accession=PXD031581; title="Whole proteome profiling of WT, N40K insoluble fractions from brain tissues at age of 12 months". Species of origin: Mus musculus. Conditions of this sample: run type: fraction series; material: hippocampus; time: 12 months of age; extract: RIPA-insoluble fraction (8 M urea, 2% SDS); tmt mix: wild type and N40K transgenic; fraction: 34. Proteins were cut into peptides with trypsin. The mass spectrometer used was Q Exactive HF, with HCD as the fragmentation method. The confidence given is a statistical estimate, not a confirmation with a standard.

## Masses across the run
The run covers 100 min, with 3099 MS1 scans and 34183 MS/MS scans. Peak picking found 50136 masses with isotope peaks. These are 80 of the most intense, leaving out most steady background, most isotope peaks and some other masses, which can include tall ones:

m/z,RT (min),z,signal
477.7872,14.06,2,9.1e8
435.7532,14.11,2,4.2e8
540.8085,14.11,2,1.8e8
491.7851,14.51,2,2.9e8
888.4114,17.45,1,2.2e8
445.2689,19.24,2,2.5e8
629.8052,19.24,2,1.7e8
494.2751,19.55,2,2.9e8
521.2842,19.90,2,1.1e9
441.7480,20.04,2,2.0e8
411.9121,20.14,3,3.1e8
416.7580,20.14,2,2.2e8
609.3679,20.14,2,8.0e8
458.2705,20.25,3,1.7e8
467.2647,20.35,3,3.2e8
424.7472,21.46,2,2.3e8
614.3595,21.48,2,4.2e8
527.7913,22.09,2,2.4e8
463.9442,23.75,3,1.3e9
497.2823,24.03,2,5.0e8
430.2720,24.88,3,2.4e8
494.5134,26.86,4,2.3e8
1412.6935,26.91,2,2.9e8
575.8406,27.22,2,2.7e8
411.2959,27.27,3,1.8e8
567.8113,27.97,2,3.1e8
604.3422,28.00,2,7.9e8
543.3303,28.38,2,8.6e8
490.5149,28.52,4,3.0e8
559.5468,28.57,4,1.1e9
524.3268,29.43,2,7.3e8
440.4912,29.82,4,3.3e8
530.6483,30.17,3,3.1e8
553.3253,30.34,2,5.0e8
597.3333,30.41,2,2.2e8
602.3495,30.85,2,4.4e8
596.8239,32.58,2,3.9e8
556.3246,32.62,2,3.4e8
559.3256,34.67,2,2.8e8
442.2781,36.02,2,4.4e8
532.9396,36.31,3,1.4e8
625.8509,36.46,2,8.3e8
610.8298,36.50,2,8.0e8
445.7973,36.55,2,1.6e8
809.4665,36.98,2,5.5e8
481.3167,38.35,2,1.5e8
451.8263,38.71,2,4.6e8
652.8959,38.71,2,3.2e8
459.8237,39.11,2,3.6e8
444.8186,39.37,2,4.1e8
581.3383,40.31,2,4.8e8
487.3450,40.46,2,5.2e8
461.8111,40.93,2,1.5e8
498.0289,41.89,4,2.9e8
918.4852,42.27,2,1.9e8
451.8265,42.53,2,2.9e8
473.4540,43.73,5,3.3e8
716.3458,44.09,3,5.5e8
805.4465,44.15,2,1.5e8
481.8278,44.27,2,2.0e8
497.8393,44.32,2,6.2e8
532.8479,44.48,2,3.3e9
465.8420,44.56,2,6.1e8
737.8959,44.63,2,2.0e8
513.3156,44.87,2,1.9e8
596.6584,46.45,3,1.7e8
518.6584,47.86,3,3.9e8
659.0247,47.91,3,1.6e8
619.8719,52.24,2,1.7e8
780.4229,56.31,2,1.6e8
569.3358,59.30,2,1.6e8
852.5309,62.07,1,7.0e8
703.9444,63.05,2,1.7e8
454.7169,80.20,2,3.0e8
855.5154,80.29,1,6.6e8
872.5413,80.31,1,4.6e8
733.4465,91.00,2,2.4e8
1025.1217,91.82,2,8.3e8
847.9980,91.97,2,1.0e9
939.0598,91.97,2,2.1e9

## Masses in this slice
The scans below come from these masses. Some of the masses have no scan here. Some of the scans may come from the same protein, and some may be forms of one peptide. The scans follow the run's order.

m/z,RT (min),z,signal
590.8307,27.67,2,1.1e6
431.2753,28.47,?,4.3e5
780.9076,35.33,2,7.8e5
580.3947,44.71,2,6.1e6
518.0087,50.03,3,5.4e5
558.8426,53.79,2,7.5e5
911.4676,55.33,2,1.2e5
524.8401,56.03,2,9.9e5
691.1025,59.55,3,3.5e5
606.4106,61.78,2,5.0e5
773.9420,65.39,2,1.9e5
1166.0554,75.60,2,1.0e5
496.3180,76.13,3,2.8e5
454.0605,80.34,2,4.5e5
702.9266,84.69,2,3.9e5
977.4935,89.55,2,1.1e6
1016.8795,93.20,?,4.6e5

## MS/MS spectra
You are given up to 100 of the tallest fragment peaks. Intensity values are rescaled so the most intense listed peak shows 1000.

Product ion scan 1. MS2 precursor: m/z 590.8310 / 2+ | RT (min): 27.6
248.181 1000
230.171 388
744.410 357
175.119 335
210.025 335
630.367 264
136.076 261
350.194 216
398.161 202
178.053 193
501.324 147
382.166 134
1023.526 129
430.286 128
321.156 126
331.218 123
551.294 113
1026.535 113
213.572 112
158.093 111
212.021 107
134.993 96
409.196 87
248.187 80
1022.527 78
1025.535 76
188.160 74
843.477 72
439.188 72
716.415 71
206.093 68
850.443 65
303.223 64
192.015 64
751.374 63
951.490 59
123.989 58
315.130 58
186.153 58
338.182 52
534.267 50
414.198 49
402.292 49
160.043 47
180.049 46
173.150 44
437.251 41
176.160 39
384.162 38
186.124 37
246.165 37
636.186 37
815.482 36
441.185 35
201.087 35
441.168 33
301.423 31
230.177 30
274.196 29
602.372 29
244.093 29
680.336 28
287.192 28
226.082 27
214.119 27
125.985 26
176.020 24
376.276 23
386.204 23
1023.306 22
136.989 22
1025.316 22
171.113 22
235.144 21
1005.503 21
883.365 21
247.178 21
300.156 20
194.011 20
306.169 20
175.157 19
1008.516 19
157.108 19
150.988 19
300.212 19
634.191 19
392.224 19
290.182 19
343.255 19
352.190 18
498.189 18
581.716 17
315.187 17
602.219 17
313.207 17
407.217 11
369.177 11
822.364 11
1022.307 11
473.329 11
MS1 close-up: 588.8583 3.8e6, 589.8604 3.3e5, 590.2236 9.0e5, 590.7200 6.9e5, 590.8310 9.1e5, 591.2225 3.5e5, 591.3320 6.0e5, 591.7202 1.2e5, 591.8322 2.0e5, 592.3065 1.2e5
Leading candidate: [TMT6plex]-TVAENVYR (prob. 99%)
From: Sacsin (Sacs, Q9JLC8)
Assigned peaks: imm(Y) (136.076); y1-H2O (157.108); y1-NH3 (158.093); y1 (175.119); cleaved tag (230.171); internal VAE (300.156); a1 (303.223); internal AEN (315.130); y2-NH3 (321.156); b1 (331.218); y2 (338.182); a2 (402.292); internal VAEN (414.198); b2 (430.286); y3 (437.251); a3 (473.329); b3 (501.324); y4-NH3 (534.267); y4 (551.294); a4 (602.372); b4 (630.367); y5 (680.336); a5 (716.415); b5 (744.410); y6 (751.374); a6 (815.482); b6 (843.477); y7 (850.443)

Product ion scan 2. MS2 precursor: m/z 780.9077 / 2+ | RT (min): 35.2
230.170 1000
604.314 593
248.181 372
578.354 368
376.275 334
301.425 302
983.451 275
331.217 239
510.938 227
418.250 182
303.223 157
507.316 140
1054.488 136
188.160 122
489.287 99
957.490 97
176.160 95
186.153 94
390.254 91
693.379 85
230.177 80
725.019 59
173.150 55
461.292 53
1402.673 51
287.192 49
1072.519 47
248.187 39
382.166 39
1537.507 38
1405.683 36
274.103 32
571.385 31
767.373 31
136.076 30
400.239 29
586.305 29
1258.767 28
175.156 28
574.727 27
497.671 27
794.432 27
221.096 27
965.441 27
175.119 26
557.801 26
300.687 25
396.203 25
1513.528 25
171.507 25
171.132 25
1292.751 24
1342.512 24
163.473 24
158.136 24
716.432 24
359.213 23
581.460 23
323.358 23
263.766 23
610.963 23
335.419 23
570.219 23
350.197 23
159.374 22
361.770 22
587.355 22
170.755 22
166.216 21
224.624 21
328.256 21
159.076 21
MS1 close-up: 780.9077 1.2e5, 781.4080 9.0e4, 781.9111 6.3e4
Leading candidate: [TMT6plex]-TSADYTDAMK[TMT6plex] (prob. 99%)
From: NPC intracellular cholesterol transporter 1 (Npc1, O35604)
Assigned peaks: imm(Y) (136.076); internal SA (159.076); cleaved tag (230.170); internal SAD (274.103); a1 (303.223); b1 (331.217); y1 (376.275); a2 (390.254); b2-H2O (400.239); b2 (418.250); a3 (461.292); b3 (489.287); y2 (507.316); y3 (578.354); b4-H2O (586.305); b4 (604.314); y4 (693.379); b5 (767.373); y5 (794.432); y6 (957.490); b7-H2O (965.441); b7 (983.451); b8 (1054.488); y7 (1072.519)

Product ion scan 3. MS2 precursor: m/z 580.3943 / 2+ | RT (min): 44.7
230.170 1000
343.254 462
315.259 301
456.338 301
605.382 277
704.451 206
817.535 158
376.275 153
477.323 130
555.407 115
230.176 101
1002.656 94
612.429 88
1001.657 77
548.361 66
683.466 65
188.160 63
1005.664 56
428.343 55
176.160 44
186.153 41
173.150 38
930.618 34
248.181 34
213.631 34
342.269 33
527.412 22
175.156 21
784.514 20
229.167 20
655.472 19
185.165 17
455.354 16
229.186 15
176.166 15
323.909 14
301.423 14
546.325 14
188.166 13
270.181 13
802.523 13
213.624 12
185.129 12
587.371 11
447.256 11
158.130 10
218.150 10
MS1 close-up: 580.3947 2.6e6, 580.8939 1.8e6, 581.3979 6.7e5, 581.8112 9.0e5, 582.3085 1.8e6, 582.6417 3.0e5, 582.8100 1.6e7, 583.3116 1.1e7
Leading candidate: [TMT6plex]-IIVGATK[TMT6plex] (prob. 99%)
From: Diacylglycerol lipase-alpha (Dagla, Q6WQJ1)
Assigned peaks: cleaved tag (230.170); internal IVG (270.181); a1 (315.259); b1 (343.254); y1 (376.275); a2 (428.343); b2 (456.338); y2 (477.323); a3 (527.412); y3 (548.361); b3 (555.407); y4-H2O (587.371); y4 (605.382); b4 (612.429); a5 (655.472); b5 (683.466); y5 (704.451); b6 (784.514); y6 (817.535)

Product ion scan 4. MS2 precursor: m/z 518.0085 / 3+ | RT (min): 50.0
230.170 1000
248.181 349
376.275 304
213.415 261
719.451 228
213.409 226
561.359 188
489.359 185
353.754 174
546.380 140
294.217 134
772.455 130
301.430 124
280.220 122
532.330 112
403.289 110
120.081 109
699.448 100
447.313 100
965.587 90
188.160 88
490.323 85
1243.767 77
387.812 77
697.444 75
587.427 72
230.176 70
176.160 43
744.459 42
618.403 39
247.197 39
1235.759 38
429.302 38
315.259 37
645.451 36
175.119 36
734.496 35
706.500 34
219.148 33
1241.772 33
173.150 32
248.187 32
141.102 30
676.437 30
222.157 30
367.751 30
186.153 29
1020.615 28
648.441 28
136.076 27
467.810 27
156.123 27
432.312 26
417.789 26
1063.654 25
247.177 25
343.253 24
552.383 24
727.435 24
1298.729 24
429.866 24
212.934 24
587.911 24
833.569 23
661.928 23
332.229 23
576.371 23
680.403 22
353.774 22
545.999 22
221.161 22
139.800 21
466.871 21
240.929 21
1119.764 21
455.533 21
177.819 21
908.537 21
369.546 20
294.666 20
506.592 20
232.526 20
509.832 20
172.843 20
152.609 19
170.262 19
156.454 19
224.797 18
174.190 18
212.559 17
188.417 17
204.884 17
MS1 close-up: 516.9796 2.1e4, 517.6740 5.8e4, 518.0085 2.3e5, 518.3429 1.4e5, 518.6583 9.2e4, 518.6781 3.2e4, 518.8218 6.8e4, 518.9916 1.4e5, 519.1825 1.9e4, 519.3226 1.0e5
Leading candidate: [TMT6plex]-K[TMT6plex]FVTELK[TMT6plex] (prob. 99%)
From: FRY like transcription coactivator (Fryl, F8VQ05)
Assigned peaks: imm(F) (120.081); cleaved tag (230.170); b1++ (294.217); b2++ (367.751); y1 (376.275); b4++ (467.810); y2 (489.359); b5++ (532.330); b1 (587.427); y3 (618.403); a2 (706.500); y4 (719.451); b2 (734.496); b3 (833.569); y6 (965.587); b5 (1063.654)

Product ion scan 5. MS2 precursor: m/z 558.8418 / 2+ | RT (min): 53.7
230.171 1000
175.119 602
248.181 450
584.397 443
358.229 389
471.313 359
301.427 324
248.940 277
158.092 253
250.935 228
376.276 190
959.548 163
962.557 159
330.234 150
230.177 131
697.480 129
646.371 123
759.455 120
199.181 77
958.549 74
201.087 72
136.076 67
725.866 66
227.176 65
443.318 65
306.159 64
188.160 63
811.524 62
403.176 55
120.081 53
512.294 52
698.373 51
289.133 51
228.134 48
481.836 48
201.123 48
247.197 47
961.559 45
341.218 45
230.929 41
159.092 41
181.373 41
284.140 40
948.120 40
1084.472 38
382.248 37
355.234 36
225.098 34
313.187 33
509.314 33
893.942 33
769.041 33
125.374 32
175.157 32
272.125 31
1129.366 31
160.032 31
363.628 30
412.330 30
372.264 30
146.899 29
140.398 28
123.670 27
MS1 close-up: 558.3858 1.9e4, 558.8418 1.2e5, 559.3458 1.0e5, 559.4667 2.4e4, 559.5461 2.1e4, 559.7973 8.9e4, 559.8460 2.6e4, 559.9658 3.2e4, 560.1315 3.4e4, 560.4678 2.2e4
Leading candidate: [TMT6plex]-QLLLNMR (prob. 99%)
From: Tyrosine-protein phosphatase non-receptor type 2 (Ptpn2, Q06180)
Assigned peaks: y1-NH3 (158.092); y1 (175.119); cleaved tag (230.171); y2-NH3 (289.133); y2 (306.159); a1 (330.234); internal LLN (341.218); b1 (358.229); y3-NH3 (403.176); a2 (443.318); b2 (471.313); b3 (584.397); y5 (646.371); b4 (697.480); y6 (759.455); b5 (811.524)

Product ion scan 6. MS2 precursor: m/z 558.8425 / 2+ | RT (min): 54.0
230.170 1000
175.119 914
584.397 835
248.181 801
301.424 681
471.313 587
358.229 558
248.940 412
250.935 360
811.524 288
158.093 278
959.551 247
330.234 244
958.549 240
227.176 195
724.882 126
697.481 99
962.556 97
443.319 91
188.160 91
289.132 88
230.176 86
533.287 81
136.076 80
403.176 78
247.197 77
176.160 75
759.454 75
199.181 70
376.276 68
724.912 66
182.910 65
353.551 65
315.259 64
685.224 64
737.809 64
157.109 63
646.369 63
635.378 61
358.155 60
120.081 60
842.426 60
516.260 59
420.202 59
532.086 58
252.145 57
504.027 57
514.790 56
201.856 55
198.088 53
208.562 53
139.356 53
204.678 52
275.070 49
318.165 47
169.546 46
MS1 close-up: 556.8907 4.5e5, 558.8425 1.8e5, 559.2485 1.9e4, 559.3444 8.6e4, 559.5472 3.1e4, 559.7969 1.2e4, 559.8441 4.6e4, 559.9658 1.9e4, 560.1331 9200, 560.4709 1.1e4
The same precursor as scan 5 and at about the same time. Shared peaks include that scan's b1, b2, b3, b4, b5, y1, y5 and y6.
Leading candidate: [TMT6plex]-QLLLNMR (prob. 99%)
From: Tyrosine-protein phosphatase non-receptor type 2 (Ptpn2, Q06180)
Assigned peaks: y1-H2O (157.109); y1-NH3 (158.093); y1 (175.119); internal LL-CO (199.181); internal LL (227.176); cleaved tag (230.170); y2-NH3 (289.132); a1 (330.234); b1 (358.229); y3-NH3 (403.176); y3 (420.202); a2 (443.319); b2 (471.313); y4-NH3 (516.260); y4 (533.287); b3 (584.397); y5 (646.369); b4 (697.481); y6 (759.454); b5 (811.524)

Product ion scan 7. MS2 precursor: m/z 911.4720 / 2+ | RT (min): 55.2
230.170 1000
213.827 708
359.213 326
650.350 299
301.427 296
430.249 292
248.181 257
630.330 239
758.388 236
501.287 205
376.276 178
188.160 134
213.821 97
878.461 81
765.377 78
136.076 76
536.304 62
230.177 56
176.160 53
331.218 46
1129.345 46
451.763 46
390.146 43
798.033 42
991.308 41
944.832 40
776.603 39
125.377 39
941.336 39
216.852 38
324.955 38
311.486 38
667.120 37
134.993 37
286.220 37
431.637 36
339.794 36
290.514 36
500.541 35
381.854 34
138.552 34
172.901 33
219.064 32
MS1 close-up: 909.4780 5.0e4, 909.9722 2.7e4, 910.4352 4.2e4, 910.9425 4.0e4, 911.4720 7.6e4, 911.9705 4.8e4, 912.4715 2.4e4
Leading candidate: [TMT6plex]-EAAEQWLDNC[Carbamidomethyl]K[TMT6plex] (prob. 90%)
From: FRY like transcription coactivator (Fryl, F8VQ05)
Assigned peaks: cleaved tag (230.170); a1 (331.218); b1 (359.213); y1 (376.276); b2 (430.249); b3 (501.287); y2 (536.304); b4 (630.330); y3 (650.350); b5 (758.388); y4 (765.377); y5 (878.461)

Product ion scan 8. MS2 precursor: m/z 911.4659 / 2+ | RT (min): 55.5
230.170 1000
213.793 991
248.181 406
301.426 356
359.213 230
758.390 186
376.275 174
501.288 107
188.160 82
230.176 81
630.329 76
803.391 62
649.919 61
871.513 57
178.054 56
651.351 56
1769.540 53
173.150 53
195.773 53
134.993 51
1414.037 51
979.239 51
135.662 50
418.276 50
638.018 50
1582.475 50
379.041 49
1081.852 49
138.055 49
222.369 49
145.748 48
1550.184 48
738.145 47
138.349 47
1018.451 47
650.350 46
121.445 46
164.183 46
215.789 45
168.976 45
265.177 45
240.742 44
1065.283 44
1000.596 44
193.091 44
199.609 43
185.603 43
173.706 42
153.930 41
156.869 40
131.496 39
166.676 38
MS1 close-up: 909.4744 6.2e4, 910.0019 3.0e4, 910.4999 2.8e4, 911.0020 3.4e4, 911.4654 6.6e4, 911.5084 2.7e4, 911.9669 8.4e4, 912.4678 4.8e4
The same precursor as scan 7 and at about the same time. Shared peaks include scan 7's b1, b3, b4, b5, y1 and y3.
Leading candidate: [TMT6plex]-EAAEQWLDNC[Carbamidomethyl]K[TMT6plex] (prob. 90%)
From: FRY like transcription coactivator (Fryl, F8VQ05)
Assigned peaks: cleaved tag (230.170); b1 (359.213); y1 (376.275); b3 (501.288); b4 (630.329); y3 (650.350); b5 (758.390)

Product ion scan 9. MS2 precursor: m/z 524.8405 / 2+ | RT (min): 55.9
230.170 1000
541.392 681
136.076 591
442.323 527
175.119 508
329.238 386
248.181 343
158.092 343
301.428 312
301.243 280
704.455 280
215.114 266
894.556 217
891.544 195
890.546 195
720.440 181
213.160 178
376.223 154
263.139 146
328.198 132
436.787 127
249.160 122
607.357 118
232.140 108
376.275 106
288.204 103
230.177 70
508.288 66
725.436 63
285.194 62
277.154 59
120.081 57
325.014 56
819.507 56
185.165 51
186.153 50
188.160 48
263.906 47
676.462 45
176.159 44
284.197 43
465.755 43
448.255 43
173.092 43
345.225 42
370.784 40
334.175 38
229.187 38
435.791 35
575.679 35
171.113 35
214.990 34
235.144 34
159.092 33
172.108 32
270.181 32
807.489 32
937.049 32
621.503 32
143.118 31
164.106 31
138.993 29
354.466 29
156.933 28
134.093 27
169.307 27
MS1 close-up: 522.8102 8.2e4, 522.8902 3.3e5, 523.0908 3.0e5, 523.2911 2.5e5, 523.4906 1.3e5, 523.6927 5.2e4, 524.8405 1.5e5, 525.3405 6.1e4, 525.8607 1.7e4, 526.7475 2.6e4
Leading candidate: [TMT6plex]-VIVYLGR (prob. 99%)
From: FRY like transcription coactivator (Fryl, F8VQ05)
Assigned peaks: imm(Y) (136.076); internal LG-CO (143.118); y1-NH3 (158.092); internal LG (171.113); y1 (175.119); internal IV-CO (185.165); internal IV (213.160); y2-NH3 (215.114); cleaved tag (230.170); y2 (232.140); internal VY-CO (235.144); internal YL-CO (249.160); internal VY (263.139); internal YL (277.154); a1 (301.243); y3-NH3 (328.198); b1 (329.238); internal YLG (334.175); y3 (345.225); internal IVY (376.223); b2 (442.323); y4 (508.288); b3 (541.392); y5 (607.357); a4 (676.462); b4 (704.455); y6 (720.440)

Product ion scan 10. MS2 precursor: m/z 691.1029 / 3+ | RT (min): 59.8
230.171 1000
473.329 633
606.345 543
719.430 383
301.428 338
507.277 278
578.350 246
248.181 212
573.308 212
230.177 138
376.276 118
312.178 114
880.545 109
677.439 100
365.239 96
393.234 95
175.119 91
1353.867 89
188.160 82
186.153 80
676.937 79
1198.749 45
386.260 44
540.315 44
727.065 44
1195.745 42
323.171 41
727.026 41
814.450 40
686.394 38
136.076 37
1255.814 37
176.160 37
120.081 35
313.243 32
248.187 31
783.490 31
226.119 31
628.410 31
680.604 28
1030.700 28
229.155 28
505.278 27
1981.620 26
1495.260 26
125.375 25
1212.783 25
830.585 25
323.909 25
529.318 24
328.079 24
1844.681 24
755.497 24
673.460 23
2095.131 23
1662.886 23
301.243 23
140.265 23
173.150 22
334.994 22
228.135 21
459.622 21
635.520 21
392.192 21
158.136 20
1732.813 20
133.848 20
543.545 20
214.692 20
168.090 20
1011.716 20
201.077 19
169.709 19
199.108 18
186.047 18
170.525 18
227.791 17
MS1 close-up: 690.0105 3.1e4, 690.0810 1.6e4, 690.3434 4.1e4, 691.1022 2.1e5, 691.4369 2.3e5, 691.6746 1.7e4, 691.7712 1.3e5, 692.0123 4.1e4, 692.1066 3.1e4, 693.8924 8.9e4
Leading candidate: [TMT6plex]-YGGVLPPQSLK[TMT6plex]PK[TMT6plex] (prob. 99%)
From: Stabilizer of axonemal microtubules 2 (Saxo2, Q8CAI4)
Assigned peaks: imm(Y) (136.076); cleaved tag (230.171); internal PPQ (323.171); a1 (365.239); y1 (376.276); b1 (393.234); y2 (473.329); b3 (507.277); a4 (578.350); b4 (606.345); y7++ (628.410); y8++ (676.937); y8++ 13C (677.439); b5 (719.430); internal PQSLK[TMT6plex] (783.490); y3 (830.585); internal PPQSLK[TMT6plex] (880.545); y5 (1030.700); y7 (1255.814)

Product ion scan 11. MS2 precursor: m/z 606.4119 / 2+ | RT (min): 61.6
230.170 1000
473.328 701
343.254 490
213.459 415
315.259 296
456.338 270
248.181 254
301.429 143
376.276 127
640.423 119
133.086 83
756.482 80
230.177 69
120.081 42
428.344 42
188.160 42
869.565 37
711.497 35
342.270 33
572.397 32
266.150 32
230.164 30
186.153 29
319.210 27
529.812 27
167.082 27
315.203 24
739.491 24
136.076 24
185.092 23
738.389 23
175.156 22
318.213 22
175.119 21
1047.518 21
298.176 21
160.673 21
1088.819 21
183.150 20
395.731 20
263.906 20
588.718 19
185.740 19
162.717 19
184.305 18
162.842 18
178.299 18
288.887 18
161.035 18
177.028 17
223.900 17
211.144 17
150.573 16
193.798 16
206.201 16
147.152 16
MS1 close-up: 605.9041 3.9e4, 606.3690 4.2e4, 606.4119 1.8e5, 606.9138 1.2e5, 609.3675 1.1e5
Leading candidate: [TMT6plex]-ILPSVPK[TMT6plex] (prob. 95%)
From: Prostaglandin G/H synthase 1 (Ptgs1, P22437)
Assigned peaks: internal PS-H2O (167.082); internal LP-CO (183.150); internal PS (185.092); internal LP (211.144); cleaved tag (230.170); internal LPS (298.176); a1 (315.259); b1 (343.254); y1 (376.276); a2 (428.344); b2 (456.338); y2 (473.328); y3 (572.397); b4 (640.423); a5 (711.497); b5 (739.491); y5 (756.482); y6 (869.565)

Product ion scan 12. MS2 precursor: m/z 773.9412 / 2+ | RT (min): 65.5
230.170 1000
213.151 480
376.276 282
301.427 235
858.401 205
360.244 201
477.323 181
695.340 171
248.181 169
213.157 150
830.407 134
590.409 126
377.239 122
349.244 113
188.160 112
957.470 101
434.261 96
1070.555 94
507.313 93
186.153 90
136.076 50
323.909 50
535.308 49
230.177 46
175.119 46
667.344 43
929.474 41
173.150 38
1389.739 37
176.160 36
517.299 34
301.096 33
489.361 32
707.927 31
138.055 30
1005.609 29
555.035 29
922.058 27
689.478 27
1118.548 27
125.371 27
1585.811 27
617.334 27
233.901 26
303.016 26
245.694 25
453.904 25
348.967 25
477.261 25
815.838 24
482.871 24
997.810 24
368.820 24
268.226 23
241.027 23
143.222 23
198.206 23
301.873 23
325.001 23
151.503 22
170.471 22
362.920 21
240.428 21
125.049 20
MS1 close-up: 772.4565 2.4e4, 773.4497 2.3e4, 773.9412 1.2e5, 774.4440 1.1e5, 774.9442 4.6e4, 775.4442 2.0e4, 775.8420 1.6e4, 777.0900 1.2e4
Leading candidate: [TMT6plex]-FGTC[Carbamidomethyl]YVLTK[TMT6plex] (prob. 99%)
From: Sacsin (Sacs, Q9JLC8)
Assigned peaks: imm(Y) (136.076); cleaved tag (230.170); a1 (349.244); y1 (376.276); b1 (377.239); b2 (434.261); y2 (477.323); a3 (507.313); b3-H2O (517.299); b3 (535.308); y3 (590.409); a4 (667.344); y4 (689.478); b4 (695.340); a5 (830.407); b5 (858.401); a6 (929.474); b6 (957.470); b7 (1070.555)

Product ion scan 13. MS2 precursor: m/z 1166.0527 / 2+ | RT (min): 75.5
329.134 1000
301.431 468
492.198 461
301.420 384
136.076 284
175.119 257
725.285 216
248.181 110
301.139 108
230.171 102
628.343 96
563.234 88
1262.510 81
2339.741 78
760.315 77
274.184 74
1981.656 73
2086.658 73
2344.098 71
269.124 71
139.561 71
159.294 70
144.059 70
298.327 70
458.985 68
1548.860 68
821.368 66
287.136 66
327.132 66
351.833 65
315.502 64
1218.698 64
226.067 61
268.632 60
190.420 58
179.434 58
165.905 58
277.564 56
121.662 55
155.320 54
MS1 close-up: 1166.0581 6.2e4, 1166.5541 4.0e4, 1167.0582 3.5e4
Leading candidate: unknown

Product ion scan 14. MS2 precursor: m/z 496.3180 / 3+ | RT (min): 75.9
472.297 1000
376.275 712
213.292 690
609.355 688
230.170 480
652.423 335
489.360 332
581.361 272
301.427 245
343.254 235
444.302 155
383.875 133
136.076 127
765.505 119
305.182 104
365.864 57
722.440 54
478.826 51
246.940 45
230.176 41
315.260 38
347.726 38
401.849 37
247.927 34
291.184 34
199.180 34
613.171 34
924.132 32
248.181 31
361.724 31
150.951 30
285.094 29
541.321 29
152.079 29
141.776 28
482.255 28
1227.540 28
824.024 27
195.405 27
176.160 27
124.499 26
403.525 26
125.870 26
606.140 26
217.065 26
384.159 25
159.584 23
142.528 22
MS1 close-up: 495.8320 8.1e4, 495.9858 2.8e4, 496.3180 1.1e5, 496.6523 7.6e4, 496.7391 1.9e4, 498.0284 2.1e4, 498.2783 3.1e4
Leading candidate: [TMT6plex]-LEHLIYLK[TMT6plex] (prob. 99%)
From: Sacsin (Sacs, Q9JLC8)
Assigned peaks: imm(Y) (136.076); cleaved tag (230.170); b3++ (305.182); a1 (315.260); b1 (343.254); b4++ (361.724); y1 (376.275); a2 (444.302); b2 (472.297); y2 (489.360); a3 (581.361); b3 (609.355); y3 (652.423); b4 (722.440); y4 (765.505)

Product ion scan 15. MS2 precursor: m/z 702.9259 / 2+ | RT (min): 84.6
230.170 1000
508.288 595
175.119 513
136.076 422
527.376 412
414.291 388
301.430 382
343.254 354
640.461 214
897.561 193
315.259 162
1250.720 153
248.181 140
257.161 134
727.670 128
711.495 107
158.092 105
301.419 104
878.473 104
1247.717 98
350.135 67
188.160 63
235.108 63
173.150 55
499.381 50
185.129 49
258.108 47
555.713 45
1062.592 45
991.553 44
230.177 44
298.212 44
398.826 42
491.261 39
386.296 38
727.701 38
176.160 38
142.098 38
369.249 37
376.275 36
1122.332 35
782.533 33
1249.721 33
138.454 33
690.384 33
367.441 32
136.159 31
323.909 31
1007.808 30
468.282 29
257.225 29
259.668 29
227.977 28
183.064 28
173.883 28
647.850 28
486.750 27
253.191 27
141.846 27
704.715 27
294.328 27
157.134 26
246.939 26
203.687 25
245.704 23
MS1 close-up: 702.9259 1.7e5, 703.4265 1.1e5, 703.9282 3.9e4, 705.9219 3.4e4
Leading candidate: [TMT6plex]-LALIAADYAVR (prob. 99%)
From: Sacsin (Sacs, Q9JLC8)
Assigned peaks: imm(Y) (136.076); internal AL-CO (157.134); y1-NH3 (158.092); y1 (175.119); internal AL (185.129); cleaved tag (230.170); internal YA (235.108); y2-NH3 (257.161); internal AAD (258.108); internal ALI (298.212); a1 (315.259); b1 (343.254); internal ADY (350.135); internal ALIA (369.249); a2 (386.296); b2 (414.291); y4-NH3 (491.261); a3 (499.381); y4 (508.288); b3 (527.376); b4 (640.461); b5 (711.495); b6 (782.533); y8 (878.473); b7 (897.561); y9 (991.553); y10 (1062.592)

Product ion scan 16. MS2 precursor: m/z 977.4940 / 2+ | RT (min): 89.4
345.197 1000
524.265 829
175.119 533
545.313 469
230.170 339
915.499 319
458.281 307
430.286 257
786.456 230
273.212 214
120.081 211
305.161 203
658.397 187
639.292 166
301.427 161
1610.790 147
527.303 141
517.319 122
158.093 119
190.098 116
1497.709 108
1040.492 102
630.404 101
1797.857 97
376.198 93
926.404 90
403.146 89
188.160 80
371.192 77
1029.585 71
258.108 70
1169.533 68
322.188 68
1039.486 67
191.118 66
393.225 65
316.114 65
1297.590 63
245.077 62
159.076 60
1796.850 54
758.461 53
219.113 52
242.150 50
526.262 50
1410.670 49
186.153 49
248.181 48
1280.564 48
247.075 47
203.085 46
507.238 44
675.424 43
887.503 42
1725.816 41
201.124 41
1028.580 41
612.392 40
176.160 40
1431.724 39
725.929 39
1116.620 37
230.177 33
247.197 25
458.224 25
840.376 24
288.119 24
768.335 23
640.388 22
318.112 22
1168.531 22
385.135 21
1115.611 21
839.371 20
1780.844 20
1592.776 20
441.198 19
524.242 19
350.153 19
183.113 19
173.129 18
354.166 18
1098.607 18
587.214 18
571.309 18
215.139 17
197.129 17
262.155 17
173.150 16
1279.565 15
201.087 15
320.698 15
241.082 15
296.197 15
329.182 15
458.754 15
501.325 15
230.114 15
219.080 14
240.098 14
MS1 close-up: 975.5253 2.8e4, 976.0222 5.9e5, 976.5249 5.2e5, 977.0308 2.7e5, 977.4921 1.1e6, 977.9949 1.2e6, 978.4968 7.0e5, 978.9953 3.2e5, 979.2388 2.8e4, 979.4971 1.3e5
Leading candidate: [TMT6plex]-DLSLQEISAEDMAFR (prob. 99%)
From: Ermin (Ermn, Q5EBJ4)
Assigned peaks: imm(F) (120.081); y1-NH3 (158.093); internal SA (159.076); internal LS-CO (173.129); y1 (175.119); internal LS-H2O (183.113); internal AF-CO (191.118); internal AE (201.087); internal LS (201.124); internal MA (203.085); internal DM-CO (219.080); internal AF (219.113); internal QE-CO (230.114); cleaved tag (230.170); internal QE-H2O (240.098); internal LQ (242.150); internal ED (245.077); internal DM (247.075); internal QE (258.108); internal SAE (288.119); y2-NH3 (305.161); internal AED (316.114); internal DMA (318.112); y2 (322.188); internal SLQ (329.182); b1 (345.197); internal MAF (350.153); internal LQE (371.192); y3-NH3 (376.198); y3 (393.225); internal SAED (403.146); a2 (430.286); internal SLQE (458.224); b2 (458.281); y4-NH3 (507.238); a3 (517.319); y4 (524.265); b3-H2O (527.303); b3 (545.313); a4 (630.404); y5 (639.292); b4-H2O (640.388); b4 (658.397); a5 (758.461); y6 (768.335); b5 (786.456); y7 (839.371); a6 (887.503); b6 (915.499); y8 (926.404); b7 (1028.580); y9 (1039.486); b8 (1115.611); y10 (1168.531); y11-NH3 (1279.565); y14-NH3 (1592.776)

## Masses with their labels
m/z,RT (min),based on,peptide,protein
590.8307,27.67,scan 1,[TMT6plex]-TVAENVYR,Sacs
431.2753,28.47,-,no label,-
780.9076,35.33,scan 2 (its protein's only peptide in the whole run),[TMT6plex]-TSADYTDAMK[TMT6plex],Npc1 (rests on one peptide)
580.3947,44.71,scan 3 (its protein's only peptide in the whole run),[TMT6plex]-IIVGATK[TMT6plex],Dagla (rests on one peptide)
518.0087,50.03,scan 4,[TMT6plex]-K[TMT6plex]FVTELK[TMT6plex],Fryl
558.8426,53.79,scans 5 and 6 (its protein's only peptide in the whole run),[TMT6plex]-QLLLNMR,Ptpn2 (rests on one peptide)
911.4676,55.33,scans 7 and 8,[TMT6plex]-EAAEQWLDNC[Carbamidomethyl]K[TMT6plex],Fryl
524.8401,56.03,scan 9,[TMT6plex]-VIVYLGR,Fryl
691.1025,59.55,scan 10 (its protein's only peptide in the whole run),[TMT6plex]-YGGVLPPQSLK[TMT6plex]PK[TMT6plex],Saxo2 (rests on one peptide)
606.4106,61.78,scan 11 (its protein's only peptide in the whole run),[TMT6plex]-ILPSVPK[TMT6plex],Ptgs1 (rests on one peptide)
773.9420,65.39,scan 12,[TMT6plex]-FGTC[Carbamidomethyl]YVLTK[TMT6plex],Sacs
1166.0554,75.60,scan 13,no label,-
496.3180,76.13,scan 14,[TMT6plex]-LEHLIYLK[TMT6plex],Sacs
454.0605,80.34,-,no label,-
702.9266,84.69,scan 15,[TMT6plex]-LALIAADYAVR,Sacs
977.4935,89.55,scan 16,[TMT6plex]-DLSLQEISAEDMAFR,Ermn
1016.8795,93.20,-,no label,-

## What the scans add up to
- Scans 1, 12, 14 and 15: 4 peptides of Sacsin (Sacs, Q9JLC8). These scans cover residues 3052-3059, 3428-3436, 3496-3503 and 4486-4496 of its 4582 residues.
- Scans 4, 7, 8 and 9: 3 peptides of FRY like transcription coactivator (Fryl, F8VQ05). These scans cover residues 198-204, 1427-1433 and 2794-2804 of its 3007 residues.